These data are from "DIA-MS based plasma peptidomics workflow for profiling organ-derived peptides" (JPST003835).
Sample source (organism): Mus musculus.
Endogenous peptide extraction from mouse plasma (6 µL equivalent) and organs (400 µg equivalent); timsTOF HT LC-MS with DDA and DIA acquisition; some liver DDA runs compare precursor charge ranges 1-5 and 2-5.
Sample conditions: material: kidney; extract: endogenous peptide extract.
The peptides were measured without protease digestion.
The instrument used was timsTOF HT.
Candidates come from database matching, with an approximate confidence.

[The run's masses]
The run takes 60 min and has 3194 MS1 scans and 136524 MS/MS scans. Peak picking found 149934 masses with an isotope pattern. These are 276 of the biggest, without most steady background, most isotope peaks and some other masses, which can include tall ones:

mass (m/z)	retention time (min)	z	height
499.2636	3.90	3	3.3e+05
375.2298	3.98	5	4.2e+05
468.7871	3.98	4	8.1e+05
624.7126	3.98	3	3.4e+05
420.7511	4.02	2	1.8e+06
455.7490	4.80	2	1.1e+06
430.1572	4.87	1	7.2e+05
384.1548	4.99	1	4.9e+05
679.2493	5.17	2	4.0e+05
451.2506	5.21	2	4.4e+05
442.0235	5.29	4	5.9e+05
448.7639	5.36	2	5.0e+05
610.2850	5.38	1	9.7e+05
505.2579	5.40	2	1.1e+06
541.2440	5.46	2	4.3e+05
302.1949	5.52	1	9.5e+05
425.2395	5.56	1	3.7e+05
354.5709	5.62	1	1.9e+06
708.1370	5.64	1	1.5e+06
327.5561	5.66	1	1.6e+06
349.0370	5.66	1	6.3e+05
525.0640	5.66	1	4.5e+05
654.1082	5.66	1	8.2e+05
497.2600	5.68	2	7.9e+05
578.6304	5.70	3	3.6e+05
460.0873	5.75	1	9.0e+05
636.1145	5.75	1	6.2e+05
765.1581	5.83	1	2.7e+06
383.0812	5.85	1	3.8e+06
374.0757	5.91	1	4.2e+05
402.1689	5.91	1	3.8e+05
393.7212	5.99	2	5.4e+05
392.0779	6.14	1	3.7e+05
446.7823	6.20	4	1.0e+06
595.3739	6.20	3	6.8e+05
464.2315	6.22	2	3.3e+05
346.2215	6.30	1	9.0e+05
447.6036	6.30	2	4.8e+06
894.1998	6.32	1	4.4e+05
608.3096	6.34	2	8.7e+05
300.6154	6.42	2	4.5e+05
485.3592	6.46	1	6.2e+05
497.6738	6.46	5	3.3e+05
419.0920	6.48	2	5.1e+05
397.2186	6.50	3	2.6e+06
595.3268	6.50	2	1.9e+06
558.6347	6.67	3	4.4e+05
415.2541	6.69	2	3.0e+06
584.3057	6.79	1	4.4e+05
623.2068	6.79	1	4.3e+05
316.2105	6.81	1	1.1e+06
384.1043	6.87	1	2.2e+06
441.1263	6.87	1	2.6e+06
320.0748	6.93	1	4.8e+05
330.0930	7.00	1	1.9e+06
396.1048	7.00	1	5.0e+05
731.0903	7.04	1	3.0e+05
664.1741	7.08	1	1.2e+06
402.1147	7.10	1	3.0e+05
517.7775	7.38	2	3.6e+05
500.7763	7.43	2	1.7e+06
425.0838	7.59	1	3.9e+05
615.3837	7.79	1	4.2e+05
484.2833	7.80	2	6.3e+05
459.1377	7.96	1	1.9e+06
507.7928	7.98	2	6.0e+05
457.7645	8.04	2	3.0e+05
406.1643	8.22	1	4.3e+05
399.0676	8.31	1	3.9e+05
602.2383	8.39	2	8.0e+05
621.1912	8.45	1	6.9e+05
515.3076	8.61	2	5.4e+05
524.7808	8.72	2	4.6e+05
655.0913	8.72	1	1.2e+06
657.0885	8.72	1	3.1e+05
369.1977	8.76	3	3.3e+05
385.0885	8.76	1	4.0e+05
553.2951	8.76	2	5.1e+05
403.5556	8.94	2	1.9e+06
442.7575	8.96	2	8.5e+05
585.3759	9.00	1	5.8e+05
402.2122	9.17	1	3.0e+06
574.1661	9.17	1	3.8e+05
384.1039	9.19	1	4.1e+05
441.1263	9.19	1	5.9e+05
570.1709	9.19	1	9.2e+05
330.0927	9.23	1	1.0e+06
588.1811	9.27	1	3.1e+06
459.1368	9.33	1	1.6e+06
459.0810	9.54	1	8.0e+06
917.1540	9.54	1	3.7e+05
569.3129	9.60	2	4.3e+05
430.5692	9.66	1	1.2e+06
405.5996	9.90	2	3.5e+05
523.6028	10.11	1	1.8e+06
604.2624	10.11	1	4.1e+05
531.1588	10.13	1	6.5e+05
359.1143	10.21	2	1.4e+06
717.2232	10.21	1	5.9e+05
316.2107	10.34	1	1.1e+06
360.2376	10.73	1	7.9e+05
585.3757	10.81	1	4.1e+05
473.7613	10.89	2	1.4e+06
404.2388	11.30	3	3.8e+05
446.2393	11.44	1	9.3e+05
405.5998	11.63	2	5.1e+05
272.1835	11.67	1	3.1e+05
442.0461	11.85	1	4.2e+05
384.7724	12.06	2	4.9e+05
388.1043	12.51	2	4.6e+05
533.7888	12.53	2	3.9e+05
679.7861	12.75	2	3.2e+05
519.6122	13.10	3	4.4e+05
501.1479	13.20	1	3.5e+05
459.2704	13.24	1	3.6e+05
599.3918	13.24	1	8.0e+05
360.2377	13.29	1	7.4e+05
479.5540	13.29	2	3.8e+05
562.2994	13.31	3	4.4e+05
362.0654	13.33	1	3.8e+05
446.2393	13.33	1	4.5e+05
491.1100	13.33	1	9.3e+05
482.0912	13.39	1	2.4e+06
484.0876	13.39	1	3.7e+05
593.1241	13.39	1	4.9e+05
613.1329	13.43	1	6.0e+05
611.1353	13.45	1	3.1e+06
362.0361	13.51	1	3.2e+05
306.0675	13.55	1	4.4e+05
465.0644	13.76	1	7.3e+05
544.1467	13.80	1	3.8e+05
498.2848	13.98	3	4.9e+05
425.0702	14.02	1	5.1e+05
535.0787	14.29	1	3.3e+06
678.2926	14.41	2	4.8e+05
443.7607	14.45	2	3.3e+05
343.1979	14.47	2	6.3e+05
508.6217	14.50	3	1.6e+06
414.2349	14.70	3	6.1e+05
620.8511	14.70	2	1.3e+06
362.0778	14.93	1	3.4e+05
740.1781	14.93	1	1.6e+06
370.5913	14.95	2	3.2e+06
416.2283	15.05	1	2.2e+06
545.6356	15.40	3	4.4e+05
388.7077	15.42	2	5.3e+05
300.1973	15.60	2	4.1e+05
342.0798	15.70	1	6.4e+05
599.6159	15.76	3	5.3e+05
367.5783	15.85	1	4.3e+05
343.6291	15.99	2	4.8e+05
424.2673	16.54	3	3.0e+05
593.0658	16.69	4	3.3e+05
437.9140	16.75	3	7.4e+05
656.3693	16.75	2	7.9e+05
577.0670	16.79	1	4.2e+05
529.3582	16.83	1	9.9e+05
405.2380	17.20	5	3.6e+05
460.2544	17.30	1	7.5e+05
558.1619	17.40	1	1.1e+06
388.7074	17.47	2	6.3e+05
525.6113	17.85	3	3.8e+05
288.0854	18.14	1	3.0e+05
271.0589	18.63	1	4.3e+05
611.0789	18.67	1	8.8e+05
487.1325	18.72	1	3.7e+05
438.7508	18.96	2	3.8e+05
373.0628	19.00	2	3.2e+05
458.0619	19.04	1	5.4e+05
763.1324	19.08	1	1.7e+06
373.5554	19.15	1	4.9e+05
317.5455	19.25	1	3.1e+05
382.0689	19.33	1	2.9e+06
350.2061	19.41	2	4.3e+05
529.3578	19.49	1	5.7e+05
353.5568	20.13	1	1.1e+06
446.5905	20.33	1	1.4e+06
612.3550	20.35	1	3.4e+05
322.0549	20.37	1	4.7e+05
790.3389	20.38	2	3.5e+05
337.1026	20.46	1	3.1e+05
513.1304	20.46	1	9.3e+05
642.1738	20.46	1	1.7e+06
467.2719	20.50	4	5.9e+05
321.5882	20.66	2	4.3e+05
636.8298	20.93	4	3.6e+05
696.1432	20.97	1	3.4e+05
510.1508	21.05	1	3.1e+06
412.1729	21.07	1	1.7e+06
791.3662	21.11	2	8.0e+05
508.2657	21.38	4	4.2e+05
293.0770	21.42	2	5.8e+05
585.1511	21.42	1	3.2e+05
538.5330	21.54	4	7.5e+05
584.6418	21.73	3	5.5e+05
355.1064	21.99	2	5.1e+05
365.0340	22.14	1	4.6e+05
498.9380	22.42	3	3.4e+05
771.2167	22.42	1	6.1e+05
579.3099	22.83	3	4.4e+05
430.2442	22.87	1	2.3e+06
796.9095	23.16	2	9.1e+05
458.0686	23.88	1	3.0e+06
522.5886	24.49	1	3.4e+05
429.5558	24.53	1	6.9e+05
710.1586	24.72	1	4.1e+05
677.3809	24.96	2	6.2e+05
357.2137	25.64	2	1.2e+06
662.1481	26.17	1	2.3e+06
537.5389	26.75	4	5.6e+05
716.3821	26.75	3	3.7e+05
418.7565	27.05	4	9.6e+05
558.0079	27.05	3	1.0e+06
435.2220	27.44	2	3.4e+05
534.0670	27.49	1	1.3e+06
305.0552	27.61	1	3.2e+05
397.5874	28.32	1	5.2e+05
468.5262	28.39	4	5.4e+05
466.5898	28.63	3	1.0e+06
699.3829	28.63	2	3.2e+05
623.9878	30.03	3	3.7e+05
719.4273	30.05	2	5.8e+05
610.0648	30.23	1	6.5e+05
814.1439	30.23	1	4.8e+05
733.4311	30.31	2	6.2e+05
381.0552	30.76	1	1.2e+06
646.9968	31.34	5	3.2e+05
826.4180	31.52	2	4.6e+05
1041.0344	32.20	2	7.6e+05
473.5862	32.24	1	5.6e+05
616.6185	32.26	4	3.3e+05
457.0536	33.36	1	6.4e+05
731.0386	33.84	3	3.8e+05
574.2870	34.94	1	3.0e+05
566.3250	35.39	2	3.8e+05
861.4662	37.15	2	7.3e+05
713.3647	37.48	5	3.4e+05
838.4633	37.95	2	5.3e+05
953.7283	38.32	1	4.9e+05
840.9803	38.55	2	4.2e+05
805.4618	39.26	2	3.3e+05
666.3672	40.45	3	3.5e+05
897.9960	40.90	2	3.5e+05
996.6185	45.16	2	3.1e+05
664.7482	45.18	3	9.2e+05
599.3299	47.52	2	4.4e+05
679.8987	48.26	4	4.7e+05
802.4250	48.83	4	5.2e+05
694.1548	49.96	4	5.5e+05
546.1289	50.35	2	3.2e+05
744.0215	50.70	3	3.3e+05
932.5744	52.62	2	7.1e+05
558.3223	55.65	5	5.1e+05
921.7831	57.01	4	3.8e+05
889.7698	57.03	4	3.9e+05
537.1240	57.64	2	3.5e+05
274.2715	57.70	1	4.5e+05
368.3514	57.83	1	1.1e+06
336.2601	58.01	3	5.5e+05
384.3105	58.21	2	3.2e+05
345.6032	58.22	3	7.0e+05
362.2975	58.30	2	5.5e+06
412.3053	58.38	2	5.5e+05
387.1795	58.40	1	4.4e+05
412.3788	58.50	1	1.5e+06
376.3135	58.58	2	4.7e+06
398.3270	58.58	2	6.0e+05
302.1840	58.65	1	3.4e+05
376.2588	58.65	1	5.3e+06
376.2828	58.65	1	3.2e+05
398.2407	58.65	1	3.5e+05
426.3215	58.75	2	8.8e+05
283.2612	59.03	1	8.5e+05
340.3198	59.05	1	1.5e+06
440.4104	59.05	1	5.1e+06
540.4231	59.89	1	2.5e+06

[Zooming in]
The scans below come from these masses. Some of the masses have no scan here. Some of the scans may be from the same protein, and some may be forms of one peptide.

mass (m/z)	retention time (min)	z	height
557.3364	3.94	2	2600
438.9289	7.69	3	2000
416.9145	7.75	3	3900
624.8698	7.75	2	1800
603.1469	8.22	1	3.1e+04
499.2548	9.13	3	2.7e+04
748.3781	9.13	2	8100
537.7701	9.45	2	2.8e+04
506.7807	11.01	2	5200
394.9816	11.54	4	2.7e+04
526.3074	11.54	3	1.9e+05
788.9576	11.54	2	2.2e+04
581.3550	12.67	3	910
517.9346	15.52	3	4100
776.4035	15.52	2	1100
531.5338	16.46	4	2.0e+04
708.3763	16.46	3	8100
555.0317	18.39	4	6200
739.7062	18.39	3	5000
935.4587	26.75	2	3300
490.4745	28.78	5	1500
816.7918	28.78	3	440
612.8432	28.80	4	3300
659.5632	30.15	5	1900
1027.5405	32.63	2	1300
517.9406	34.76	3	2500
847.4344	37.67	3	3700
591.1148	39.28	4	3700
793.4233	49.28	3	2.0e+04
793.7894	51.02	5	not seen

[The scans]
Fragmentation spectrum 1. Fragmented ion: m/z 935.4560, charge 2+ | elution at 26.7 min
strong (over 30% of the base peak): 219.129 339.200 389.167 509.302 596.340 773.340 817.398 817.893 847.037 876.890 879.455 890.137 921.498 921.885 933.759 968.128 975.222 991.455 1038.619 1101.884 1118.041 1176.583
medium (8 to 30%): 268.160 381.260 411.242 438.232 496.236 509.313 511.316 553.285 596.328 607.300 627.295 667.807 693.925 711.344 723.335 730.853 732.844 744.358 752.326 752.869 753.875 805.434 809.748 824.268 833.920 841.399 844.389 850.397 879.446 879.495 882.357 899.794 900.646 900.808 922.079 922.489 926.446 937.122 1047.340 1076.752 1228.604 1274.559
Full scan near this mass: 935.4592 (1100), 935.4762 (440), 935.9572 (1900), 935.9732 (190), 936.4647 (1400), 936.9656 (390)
Candidate: AVPIQSPADPEASGTTELS, probability 90%
Peak assignments: b5 (509.313), b6 (596.340), y6 (607.300), b9 (879.455), precursor-H2O^2+ (926.446), y10 (991.455), b12 (1176.583), y13 (1274.559)

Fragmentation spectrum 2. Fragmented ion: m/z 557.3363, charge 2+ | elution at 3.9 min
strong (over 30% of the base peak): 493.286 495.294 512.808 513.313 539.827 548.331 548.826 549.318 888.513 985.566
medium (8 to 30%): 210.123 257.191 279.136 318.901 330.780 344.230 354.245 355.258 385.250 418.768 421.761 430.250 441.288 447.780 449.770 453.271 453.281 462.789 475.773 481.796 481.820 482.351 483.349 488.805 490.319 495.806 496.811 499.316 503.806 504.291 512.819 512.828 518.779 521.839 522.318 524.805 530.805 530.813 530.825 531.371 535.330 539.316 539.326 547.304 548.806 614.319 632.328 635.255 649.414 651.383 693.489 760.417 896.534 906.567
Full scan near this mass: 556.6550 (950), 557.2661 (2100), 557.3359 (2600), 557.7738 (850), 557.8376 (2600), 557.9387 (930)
Candidate: KPKKPLGSSTA, probability 98%
Peak assignments: b3 (354.245), b8^2+ (418.768), b9-H2O^2+ (453.281), b4 (482.351), y10^2+ (493.286), b10-H2O^2+ (503.806), b10-NH3^2+ (504.291), b10^2+ (512.808), precursor-H2O^2+ (548.331), precursor-NH3^2+ (548.826), y7-H2O (614.319), y7 (632.328), y8 (760.417), y9 (888.513), y10 (985.566)

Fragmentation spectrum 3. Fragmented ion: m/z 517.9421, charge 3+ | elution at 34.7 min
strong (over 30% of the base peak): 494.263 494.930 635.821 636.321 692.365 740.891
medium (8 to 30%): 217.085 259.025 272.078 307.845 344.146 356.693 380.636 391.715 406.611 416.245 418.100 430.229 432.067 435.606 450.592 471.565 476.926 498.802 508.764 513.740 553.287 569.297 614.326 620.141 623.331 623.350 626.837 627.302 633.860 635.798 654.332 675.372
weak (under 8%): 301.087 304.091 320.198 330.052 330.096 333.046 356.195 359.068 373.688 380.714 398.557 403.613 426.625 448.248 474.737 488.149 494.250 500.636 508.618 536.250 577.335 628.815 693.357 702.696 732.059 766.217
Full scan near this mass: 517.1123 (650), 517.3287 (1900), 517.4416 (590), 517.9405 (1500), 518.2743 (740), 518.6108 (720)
Candidate: APIQRTDFGIFRM, probability 90%
Peak assignments: b7^2+ (391.715), y12^3+ (494.263), y5 (623.331), y10-NH3^2+ (627.302), y10^2+ (635.821), y10^2+ 13C (636.321), y11^2+ (692.365), y12^2+ (740.891)

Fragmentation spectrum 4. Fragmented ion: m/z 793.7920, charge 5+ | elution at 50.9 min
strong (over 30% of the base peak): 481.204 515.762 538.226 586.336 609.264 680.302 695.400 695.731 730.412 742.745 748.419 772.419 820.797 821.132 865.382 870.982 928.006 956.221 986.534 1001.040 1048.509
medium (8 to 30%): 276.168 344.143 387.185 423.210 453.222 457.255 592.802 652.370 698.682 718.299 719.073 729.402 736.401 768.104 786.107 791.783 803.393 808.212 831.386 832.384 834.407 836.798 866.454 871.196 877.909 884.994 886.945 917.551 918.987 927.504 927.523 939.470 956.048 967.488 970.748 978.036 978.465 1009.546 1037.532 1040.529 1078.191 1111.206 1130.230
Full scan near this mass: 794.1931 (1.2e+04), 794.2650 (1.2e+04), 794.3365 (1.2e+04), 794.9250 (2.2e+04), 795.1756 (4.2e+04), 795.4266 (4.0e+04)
Candidate: none found

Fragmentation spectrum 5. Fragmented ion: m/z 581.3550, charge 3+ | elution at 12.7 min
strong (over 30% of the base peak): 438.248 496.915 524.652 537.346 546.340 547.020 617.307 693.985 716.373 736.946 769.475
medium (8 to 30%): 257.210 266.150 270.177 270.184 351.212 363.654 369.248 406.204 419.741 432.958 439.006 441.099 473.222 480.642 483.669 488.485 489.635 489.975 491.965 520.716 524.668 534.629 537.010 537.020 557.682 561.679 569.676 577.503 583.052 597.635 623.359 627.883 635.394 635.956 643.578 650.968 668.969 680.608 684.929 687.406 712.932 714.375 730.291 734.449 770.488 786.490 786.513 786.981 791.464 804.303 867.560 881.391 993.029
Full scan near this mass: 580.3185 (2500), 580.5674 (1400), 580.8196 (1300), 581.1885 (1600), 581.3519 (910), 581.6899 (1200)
Candidate: AVVVKKIETRDGKLVS, probability 90%
Peak assignments: b3 (270.184), b4 (369.248), y8^2+ (438.248), y14^3+ (524.652), y11^2+ (623.359), y12^2+ (687.406), b13^2+ (712.932), y13^2+ (736.946), b14^2+ (769.475), y14^2+ (786.490), b8 (867.560)

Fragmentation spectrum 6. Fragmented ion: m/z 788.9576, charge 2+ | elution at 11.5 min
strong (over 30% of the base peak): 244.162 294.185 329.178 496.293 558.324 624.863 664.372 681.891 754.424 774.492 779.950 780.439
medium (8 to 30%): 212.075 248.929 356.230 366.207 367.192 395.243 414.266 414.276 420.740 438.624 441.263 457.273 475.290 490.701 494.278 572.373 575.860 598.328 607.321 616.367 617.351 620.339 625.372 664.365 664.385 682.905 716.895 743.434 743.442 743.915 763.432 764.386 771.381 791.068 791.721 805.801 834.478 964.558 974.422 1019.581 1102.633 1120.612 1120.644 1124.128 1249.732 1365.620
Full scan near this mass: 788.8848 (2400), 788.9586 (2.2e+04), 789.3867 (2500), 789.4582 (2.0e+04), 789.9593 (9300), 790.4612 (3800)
Candidate: TLNKTGKAVSYLGPK, probability 99%
Peak assignments: y2 (244.162), b3 (329.178), internal LNK (356.230), y4 (414.266), b4 (457.273), b5 (558.324), b6-NH3 (598.328), y12-NH3^2+ (616.367), y12^2+ (624.863), y6 (664.365), y13^2+ (681.891), b7 (743.442), y7 (763.432), precursor-H2O^2+ (779.950), precursor-NH3^2+ (780.439), y8 (834.478), y10 (1019.581), y11-H2O (1102.633), y11 (1120.644)

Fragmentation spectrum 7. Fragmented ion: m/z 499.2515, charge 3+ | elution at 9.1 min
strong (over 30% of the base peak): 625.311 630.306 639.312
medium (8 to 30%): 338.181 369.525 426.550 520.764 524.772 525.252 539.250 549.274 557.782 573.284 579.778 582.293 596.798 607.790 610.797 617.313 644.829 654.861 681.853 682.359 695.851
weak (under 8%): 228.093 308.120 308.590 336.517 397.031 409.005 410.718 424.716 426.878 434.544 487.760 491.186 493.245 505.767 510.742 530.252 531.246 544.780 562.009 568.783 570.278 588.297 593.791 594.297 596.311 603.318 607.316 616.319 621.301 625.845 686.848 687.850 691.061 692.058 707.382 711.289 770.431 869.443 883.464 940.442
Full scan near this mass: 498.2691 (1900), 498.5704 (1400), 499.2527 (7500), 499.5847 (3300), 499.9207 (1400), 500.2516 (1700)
Candidate: SIHTKTTSGYSGGLS, probability 90%
Peak assignments: b3 (338.181), precursor-H2O^3+ (493.245), b10-NH3^2+ (530.252), b11-H2O^2+ (573.284), y12^2+ (579.778), b11^2+ (582.293), b12^2+ (610.797), b13-H2O^2+ (630.306), b13^2+ (639.312), b14-H2O^2+ (686.848), b14^2+ (695.851)

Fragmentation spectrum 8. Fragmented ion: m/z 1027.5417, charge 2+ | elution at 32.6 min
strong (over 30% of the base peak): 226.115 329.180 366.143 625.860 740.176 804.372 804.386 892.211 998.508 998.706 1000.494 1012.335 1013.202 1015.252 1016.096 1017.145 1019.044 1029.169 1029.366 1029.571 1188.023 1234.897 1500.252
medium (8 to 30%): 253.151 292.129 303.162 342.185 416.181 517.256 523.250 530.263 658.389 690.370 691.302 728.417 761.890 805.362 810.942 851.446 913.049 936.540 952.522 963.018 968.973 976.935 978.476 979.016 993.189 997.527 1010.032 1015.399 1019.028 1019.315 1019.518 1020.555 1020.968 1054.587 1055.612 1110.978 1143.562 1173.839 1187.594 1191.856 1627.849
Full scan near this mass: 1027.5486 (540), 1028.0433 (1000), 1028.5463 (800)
Candidate: LPESTFEPVPIQAKTSPVN, probability 90%
Peak assignments: y3 (329.180), y5 (517.256), y12^2+ (625.860), y13^2+ (690.370), b7 (804.372), b15-H2O^2+ (810.942), b18-H2O^2+ (952.522), b9 (1000.494), precursor-NH3^2+ (1019.028), y10 (1054.587), y15 (1627.849)

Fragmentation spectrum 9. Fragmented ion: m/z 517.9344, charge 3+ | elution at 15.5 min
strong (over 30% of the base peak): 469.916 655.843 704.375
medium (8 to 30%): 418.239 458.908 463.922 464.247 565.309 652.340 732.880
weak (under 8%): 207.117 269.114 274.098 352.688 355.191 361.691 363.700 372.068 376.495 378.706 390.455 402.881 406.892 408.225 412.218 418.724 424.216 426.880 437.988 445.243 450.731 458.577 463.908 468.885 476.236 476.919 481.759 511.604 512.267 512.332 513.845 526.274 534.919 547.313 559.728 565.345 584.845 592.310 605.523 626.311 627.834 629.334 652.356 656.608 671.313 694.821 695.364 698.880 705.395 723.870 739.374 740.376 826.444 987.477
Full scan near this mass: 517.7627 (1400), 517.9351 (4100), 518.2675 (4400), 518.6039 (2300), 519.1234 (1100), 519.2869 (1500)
Candidate: SGPGARISSSSFSRVG, probability 99%
Peak assignments: b8^2+ (363.700), y4 (418.239), b10^2+ (450.731), y14^3+ (469.916), b6 (526.274), y5 (565.309), y6 (652.340), y13^2+ (655.843), y14-H2O^2+ (695.364), y14^2+ (704.375), y15-H2O^2+ (723.870), y15^2+ (732.880), y7 (739.374), b11 (987.477)

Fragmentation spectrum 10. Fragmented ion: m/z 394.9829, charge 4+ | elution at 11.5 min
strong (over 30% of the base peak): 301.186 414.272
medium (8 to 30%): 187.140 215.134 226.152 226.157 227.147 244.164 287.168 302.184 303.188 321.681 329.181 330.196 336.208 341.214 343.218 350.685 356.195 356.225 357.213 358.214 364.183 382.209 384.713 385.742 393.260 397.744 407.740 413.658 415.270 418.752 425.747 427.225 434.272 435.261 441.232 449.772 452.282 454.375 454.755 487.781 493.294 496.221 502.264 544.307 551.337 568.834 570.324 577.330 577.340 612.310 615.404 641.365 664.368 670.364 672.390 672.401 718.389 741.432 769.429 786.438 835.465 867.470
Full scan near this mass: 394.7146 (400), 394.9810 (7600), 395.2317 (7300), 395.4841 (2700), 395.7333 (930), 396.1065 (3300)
The same neutral mass as scan 6, in a different charge state and at about the same time. The peaks in common include scan 6's b3, y2, y4 and y6.
Candidate: TLNKTGKAVSYLGPK, probability 99%
Peak assignments: y2-H2O (226.152), y2 (244.164), internal KTG (287.168), y3 (301.186), b3 (329.181), internal LNK (356.225), internal SYL (364.183), b8^2+ (407.740), y4 (414.272), y5 (577.330), y6 (664.368)

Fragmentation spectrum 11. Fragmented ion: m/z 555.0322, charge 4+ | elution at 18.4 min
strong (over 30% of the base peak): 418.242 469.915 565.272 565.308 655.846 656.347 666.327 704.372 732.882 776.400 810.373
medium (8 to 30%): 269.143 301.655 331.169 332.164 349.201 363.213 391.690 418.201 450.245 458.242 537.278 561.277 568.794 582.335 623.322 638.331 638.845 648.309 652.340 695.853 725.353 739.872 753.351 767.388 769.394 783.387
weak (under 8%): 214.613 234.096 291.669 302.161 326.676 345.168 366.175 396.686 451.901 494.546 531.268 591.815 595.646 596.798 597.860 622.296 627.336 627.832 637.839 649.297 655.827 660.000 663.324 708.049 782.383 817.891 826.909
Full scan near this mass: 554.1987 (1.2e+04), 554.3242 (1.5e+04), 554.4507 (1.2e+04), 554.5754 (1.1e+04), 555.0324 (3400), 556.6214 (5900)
Against scan 9, this peptide measures about 665.32 Da heavier. Recurring here: that scan's y4, y5, y6, y13^2+, y14^2+, y14^3+ and y15^2+. Moved by the same mass, divided by the ion's charge: that scan's b10^2+ to 783.387 (b16^2+ here).
Candidate: SSRSFTSGPGARISSSSFSRVG, probability 99%
Peak assignments: y6^2+ (326.676), b3 (331.169), b8-H2O^2+ (396.686), b4 (418.201), y4 (418.242), y14^3+ (469.915), a5 (537.278), b5 (565.272), y5 (565.308), internal PGARIS (582.335), y11^2+ (591.815), y12^2+ (627.336), a6 (638.331), b6-H2O (648.309), b6-NH3 (649.297), y6 (652.340), y13^2+ (655.846), b6 (666.327), y14-NH3^2+ (695.853), y14^2+ (704.372), a7 (725.353), y15^2+ (732.882), b15^2+ (739.872), b7 (753.351), y16-H2O^2+ (767.388), y16^2+ (776.400), a8 (782.383), b16^2+ (783.387), b8 (810.373), b17-H2O^2+ (817.891), b17^2+ (826.909)

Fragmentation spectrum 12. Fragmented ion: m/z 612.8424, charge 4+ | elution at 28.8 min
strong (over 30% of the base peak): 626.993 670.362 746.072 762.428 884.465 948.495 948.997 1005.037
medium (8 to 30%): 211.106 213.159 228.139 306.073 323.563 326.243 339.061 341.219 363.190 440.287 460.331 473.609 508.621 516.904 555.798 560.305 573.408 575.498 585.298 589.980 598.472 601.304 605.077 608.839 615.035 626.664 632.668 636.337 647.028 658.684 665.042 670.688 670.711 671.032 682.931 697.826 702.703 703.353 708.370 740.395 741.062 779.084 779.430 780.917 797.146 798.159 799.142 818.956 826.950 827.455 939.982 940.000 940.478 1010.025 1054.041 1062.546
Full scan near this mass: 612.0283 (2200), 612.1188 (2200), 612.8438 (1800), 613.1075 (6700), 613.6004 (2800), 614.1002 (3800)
Candidate: LVLNLQDESFTRGSDSLIKGKK, probability 99%
Peak assignments: b2 (213.159), b3 (326.243), internal LNL (341.219), b4 (440.287), y4 (460.331), y14^3+ (508.621), y5 (573.408), y16^3+ (589.980), y17^3+ (632.668), y18^3+ (670.362), y19^3+ (708.370), y20^3+ (746.072), y14^2+ (762.428), y21^3+ (779.084), b7-NH3 (779.430), b14^2+ (780.917), y15^2+ (826.950), y15^2+ 13C (827.455), y16^2+ (884.465), y17-NH3^2+ (939.982), y17-NH3^2+ 13C (940.478), y17^2+ (948.495), y17^2+ 13C (948.997), y18^2+ (1005.037)

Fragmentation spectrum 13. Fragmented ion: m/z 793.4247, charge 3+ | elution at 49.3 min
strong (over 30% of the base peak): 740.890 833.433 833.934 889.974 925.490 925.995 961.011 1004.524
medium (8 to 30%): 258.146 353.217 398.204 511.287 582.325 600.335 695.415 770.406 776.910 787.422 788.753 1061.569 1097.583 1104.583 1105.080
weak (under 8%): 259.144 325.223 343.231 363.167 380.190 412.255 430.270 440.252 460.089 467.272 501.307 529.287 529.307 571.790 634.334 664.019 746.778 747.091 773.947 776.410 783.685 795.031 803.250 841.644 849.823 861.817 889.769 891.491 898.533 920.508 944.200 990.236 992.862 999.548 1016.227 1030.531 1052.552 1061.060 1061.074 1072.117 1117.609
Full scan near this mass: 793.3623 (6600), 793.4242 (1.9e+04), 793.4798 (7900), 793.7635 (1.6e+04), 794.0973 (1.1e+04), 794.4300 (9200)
Candidate: GLSLSAALNAPIQRTDFGIFRM, probability 99%
Peak assignments: b3 (258.146), b4-H2O (353.217), b5-H2O (440.252), a6 (501.307), b6-H2O (511.287), b6 (529.307), y9^2+ (571.790), b7-H2O (582.325), b7 (600.335), b8-H2O (695.415), y12^2+ (740.890), y6 (770.406), y13^2+ (776.410), precursor-H2O^3+ (787.422), y14^2+ (833.433), y14^2+ 13C (833.934), y15^2+ (889.974), y16^2+ (925.490), y16^2+ 13C (925.995), y17^2+ (961.011), y18^2+ (1004.524), y19-NH3^2+ (1052.552), y19^2+ (1061.074), y20^2+ (1104.583), y20^2+ 13C (1105.080)

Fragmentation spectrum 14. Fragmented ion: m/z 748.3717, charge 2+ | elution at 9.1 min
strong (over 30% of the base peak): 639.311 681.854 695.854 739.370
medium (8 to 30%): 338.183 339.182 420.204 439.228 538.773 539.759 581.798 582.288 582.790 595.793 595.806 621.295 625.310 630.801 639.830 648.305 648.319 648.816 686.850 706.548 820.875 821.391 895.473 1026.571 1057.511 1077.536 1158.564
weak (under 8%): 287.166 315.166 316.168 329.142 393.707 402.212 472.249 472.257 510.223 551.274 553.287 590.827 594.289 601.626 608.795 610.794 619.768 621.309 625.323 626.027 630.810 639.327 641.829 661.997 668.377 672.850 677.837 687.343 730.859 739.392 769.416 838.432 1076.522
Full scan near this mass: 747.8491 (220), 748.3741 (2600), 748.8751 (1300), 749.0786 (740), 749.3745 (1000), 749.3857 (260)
Same neutral mass as scan 7, in a different charge state and at about the same time. The peaks in common include scan 7's b3, b11^2+, b12^2+, b13^2+ and b14^2+.
Candidate: SIHTKTTSGYSGGLS, probability 99%
Peak assignments: y4-H2O (315.166), b3 (338.183), y5 (420.204), b4 (439.228), b10^2+ (538.773), b11^2+ (582.288), b11^2+ 13C (582.790), b12^2+ (610.794), b13-NH3^2+ (630.801), b13^2+ (639.311), y13^2+ (648.319), b6 (668.377), b14-H2O^2+ (686.850), b14-NH3^2+ (687.343), b14^2+ (695.854), precursor-H2O^2+ (739.370), b7 (769.416), b8-H2O (838.432), b9-H2O (895.473), y11 (1057.511), b10 (1076.522), y12 (1158.564)

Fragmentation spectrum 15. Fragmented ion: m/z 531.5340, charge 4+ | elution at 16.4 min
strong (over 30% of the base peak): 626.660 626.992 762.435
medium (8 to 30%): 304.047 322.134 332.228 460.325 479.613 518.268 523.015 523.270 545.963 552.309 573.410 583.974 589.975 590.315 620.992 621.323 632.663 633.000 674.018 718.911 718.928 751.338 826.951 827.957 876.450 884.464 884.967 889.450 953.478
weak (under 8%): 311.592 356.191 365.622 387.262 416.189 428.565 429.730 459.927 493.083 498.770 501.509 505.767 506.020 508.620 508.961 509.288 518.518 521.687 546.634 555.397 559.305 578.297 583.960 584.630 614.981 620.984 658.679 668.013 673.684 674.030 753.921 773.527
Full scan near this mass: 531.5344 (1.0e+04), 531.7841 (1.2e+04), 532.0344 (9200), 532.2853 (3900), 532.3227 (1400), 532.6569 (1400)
Relative to scan 12, this peptide measures about 325.23 Da lighter. The peaks in common include scan 12's y4, y5, y14^2+, y14^3+, y15^2+, y16^2+, y16^3+ and y17^3+.
Candidate: NLQDESFTRGSDSLIKGKK, probability 99%
Peak assignments: y3 (332.228), b3 (356.191), y7^2+ (387.262), internal RGSD (416.189), y4 (460.325), y13^3+ (479.613), y14^3+ (508.620), y5 (573.410), y16^3+ (589.975), y16^3+ 13C (590.315), y17^3+ (632.663), y17^3+ 13C (633.000), y13^2+ (718.911), y14-NH3^2+ (753.921), y14^2+ (762.435), y7 (773.527), y15^2+ (826.951), y16^2+ (884.464), y16^2+ 13C (884.967)

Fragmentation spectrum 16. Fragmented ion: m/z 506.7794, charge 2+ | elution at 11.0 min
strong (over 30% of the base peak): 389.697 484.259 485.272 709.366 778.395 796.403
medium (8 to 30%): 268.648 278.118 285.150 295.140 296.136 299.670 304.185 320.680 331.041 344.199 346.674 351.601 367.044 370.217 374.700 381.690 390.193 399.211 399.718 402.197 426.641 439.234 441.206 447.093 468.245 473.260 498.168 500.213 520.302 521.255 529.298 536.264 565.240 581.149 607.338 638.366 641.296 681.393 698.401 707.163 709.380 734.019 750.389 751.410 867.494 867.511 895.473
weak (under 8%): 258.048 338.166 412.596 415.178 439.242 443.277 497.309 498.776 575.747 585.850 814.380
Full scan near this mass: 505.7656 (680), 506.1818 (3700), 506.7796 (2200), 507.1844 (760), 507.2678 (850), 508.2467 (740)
Candidate: RVNNPQSVV, probability 90%
Peak assignments: y3 (304.185), b6-NH3^2+ (346.674), b3 (370.217), b7-H2O^2+ (389.697), b7-NH3^2+ (390.193), b8-H2O^2+ (439.234), b4 (484.259), y5 (529.298), b6 (709.380), b7-H2O (778.395), b7 (796.403), b8 (895.473)

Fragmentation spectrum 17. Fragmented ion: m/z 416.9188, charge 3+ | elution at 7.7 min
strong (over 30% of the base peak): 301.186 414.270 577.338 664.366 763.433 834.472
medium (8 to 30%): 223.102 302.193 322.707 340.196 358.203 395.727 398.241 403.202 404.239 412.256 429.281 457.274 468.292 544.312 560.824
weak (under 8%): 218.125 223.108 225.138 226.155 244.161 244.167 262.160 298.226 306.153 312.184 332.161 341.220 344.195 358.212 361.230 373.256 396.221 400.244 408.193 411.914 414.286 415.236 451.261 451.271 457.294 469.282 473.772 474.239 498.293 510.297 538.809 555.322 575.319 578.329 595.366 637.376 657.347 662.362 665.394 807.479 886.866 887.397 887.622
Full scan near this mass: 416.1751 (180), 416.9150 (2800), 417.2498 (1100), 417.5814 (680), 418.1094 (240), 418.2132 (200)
Against scan 6, the neutral mass is about 328.17 Da lighter. The peaks in common include that scan's y2, y4, y6, y7 and y8.
Candidate: KTGKAVSYLGPK, probability 90%
Peak assignments: y2-H2O (226.155), y2 (244.167), y3 (301.186), b4-NH3 (398.241), y4 (414.270), b5-H2O (468.292), b5-NH3 (469.282), y10^2+ (510.297), y11^2+ (560.824), y5 (577.338), y6 (664.366), y7 (763.433), y8 (834.472)

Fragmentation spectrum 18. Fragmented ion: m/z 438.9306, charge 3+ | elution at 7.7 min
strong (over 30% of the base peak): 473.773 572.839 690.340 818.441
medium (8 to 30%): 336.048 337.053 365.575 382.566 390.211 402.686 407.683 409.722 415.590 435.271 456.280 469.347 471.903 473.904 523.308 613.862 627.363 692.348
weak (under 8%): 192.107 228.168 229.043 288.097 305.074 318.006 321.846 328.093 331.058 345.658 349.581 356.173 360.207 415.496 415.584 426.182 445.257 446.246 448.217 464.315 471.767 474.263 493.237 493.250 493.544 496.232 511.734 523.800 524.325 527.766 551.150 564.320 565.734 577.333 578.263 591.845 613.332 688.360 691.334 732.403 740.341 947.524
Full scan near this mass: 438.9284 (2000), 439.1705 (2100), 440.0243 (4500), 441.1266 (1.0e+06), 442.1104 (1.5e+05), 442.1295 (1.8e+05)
Against scan 5, the neutral mass is about 427.27 Da lighter. Moved by the same mass, divided by the ion's charge: that scan's y11^2+ to 409.722 (y7^2+ here), y12^2+ to 473.773 (y8^2+ here), y13^2+ to 523.308 (y9^2+ here), y14^2+ to 572.839 (y10^2+ here).
Candidate: AVVVKKIETRDG, probability 99%
Peak assignments: y7^2+ (409.722), y4 (448.217), y8^2+ (473.773), y9^2+ (523.308), y10-NH3^2+ (564.320), y10^2+ (572.839), y11-NH3^2+ (613.862), y6 (690.340), y7 (818.441)

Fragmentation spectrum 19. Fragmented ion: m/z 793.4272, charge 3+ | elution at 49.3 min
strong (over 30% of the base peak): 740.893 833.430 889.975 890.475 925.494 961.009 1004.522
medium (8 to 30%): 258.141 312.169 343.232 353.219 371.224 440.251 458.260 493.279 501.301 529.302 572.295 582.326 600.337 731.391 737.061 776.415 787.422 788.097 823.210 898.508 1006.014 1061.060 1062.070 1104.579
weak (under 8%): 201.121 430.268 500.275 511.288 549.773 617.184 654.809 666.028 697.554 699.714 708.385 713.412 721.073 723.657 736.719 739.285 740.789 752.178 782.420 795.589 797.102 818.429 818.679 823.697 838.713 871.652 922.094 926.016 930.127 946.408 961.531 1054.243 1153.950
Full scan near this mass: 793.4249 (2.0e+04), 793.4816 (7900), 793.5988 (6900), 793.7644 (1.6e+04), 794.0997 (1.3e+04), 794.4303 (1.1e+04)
The same precursor as scan 13 and at about the same time. Shared peaks include that scan's y13^2+, y14^2+, y15^2+, y16^2+, y17^2+, y18^2+, y19^2+ and y20^2+.
Candidate: GLSLSAALNAPIQRTDFGIFRM, probability 90%
Peak assignments: internal LS (201.121), b3 (258.141), y5^2+ (312.169), a4 (343.232), b4-H2O (353.219), b4 (371.224), a5 (430.268), b5-H2O (440.251), b5 (458.260), a6 (501.301), b6-H2O (511.288), b6 (529.302), b7-H2O (582.326), b7 (600.337), b8 (713.412), y20^3+ (736.719), y12^2+ (740.893), y13^2+ (776.415), precursor-H2O^3+ (787.422), y14^2+ (833.430), y15^2+ (889.975), y15^2+ 13C (890.475), b10 (898.508), y16^2+ (925.494), y17^2+ (961.009), y18^2+ (1004.522), y19^2+ (1061.060), y20^2+ (1104.579)

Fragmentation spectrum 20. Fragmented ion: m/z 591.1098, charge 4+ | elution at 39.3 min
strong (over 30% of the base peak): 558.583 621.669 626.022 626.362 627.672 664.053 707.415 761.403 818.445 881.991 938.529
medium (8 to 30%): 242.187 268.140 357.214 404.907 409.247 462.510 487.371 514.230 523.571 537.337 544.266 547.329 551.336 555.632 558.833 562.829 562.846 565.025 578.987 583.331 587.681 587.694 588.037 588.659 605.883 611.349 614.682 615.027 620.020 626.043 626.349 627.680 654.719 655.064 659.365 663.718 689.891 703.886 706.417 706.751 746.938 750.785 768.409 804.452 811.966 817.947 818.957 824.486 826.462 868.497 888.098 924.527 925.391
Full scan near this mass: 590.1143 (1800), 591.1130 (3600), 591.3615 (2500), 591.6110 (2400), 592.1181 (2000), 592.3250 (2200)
Candidate: LKDLAGRLPAGPRGMGTALKLLL, probability 60%
Peak assignments: b2 (242.187), b3 (357.214), b19^3+ (626.022), b19^3+ 13C (626.362), b21^3+ (706.417), b21^3+ 13C (706.751), y21^3+ (707.415), b18^2+ (881.991), b19^2+ (938.529)

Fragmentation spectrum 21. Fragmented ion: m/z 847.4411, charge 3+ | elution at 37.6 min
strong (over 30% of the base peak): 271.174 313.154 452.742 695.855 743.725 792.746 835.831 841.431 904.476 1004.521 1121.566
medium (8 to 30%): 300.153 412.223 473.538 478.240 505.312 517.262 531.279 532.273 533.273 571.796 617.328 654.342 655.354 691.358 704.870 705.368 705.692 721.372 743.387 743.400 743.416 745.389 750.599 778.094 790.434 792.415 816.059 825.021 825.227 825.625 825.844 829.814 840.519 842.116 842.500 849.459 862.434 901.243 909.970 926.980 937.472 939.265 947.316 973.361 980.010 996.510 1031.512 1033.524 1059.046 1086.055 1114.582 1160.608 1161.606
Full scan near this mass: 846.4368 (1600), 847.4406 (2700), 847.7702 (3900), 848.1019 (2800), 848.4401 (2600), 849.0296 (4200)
Candidate: AGAVAYGVRESVFTVEGGHRAIFF, probability 90%
Peak assignments: y2 (313.154), y8^2+ (452.742), y9^2+ (517.262), b11^2+ (531.279), b6 (533.273), b12-H2O^2+ (571.796), y11^2+ (617.328), b13^2+ (654.342), b14-H2O^2+ (695.855), b14^2+ (704.870), b15-H2O^2+ (745.389), y6 (790.434), precursor-H2O^3+ (841.431), y8 (904.476), y18^2+ (1004.521), y9 (1033.524), y19^2+ (1086.055), b22^2+ (1114.582), y20^2+ (1121.566), b12 (1160.608), b12 13C (1161.606)

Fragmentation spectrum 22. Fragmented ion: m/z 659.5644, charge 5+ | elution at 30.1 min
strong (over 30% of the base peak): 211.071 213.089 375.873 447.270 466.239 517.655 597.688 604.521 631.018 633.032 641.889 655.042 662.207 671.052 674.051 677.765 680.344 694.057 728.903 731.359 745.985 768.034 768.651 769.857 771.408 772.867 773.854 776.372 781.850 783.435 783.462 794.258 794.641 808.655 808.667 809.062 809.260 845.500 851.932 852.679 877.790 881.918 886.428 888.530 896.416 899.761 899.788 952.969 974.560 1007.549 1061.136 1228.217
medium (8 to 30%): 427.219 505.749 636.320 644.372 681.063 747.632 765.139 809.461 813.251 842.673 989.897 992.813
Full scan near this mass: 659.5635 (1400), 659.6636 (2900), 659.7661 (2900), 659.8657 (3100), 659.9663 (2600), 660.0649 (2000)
Candidate: no reliable match

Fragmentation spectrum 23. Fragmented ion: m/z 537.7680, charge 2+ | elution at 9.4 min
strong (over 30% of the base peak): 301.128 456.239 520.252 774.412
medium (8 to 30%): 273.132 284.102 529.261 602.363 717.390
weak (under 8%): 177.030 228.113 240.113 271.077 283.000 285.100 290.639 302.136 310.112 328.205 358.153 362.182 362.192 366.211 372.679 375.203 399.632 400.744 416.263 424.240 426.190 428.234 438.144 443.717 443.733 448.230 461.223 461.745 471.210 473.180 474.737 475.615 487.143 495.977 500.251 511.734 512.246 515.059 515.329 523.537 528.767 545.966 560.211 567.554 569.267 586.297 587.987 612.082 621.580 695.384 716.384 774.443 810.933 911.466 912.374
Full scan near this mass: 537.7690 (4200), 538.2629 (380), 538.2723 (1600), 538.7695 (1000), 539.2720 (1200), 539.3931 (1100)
Candidate: YHGDSVARLG, probability 99%
Peak assignments: a2 (273.132), b2 (301.128), internal DSV (302.136), b3 (358.153), y4 (416.263), b8^2+ (443.717), y9^2+ (456.239), b4 (473.180), b9^2+ (500.251), y5 (515.329), precursor-H2O^2+ (528.767), precursor-NH3^2+ (529.261), b5 (560.211), y6 (602.363), y7 (717.390), y8 (774.412), y9 (911.466)

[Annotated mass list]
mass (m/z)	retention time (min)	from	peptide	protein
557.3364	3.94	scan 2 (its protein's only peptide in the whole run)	KPKKPLGSSTA	Mapre1 (rests on one peptide)
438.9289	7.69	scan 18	AVVVKKIETRDG	Krt8 (or a close relative)
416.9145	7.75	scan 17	KTGKAVSYLGPK	Atox1
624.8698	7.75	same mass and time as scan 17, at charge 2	KTGKAVSYLGPK	Atox1
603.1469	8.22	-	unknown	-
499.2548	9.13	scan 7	SIHTKTTSGYSGGLS	Krt8 (or a close relative)
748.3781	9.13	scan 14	SIHTKTTSGYSGGLS	Krt8 (or a close relative)
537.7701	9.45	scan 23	YHGDSVARLG	Mccc2
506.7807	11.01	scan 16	RVNNPQSVV	Agt
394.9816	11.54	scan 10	TLNKTGKAVSYLGPK	Atox1
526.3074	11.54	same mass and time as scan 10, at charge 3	TLNKTGKAVSYLGPK	Atox1
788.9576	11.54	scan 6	TLNKTGKAVSYLGPK	Atox1
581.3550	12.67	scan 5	AVVVKKIETRDGKLVS	Krt8 (or a close relative)
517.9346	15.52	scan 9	SGPGARISSSSFSRVG	Krt8 (or a close relative)
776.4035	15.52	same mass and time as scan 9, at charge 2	SGPGARISSSSFSRVG	Krt8 (or a close relative)
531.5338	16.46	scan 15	NLQDESFTRGSDSLIKGKK	Phb2
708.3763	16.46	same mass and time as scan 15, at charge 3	NLQDESFTRGSDSLIKGKK	Phb2
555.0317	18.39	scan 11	SSRSFTSGPGARISSSSFSRVG	Krt8 (or a close relative)
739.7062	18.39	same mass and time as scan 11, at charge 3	SSRSFTSGPGARISSSSFSRVG	Krt8 (or a close relative)
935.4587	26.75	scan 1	AVPIQSPADPEASGTTELS	Lactb
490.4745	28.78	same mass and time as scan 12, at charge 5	LVLNLQDESFTRGSDSLIKGKK	Phb2
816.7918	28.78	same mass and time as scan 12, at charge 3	LVLNLQDESFTRGSDSLIKGKK	Phb2
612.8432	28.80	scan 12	LVLNLQDESFTRGSDSLIKGKK	Phb2
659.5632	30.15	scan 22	unknown	-
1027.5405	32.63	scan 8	LPESTFEPVPIQAKTSPVN	Agt
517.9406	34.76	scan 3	APIQRTDFGIFRM	Mccc2
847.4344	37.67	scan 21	AGAVAYGVRESVFTVEGGHRAIFF	Phb2
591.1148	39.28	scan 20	LKDLAGRLPAGPRGMGTALKLLL (uncertain)	Phb2, if the peptide is right
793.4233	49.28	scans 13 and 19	GLSLSAALNAPIQRTDFGIFRM	Mccc2
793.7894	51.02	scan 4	unknown	-

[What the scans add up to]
- Scans 3, 13, 19 and 23: 3 peptides of Methylcrotonoyl-CoA carboxylase beta chain, mitochondrial (Mccc2, Q3ULD5). These scans cover residues 23-32 and 542-563 of its 563 residues.
- Scans 5, 7, 9, 11, 14 and 18: 5 peptides of Keratin, type II cytoskeletal 8 (Krt8, P11679). These scans cover residues 21-42, 416-430 and 467-482 of its 490 residues.
- Scans 6, 10 and 17: 2 peptides of Copper transport protein ATOX1 (Atox1, O08997). These scans cover residues 54-68 of its 68 residues.
- Scans 8 and 16: 2 peptides of Angiotensinogen (Agt, P11859). These scans cover residues 53-71 and 469-477 of its 477 residues.
- Scans 12, 15 and 21: 3 peptides of Prohibitin-2 (Phb2, O35129). These scans cover residues 29-52 and 278-299 of its 299 residues. Scan 20 may belong here too.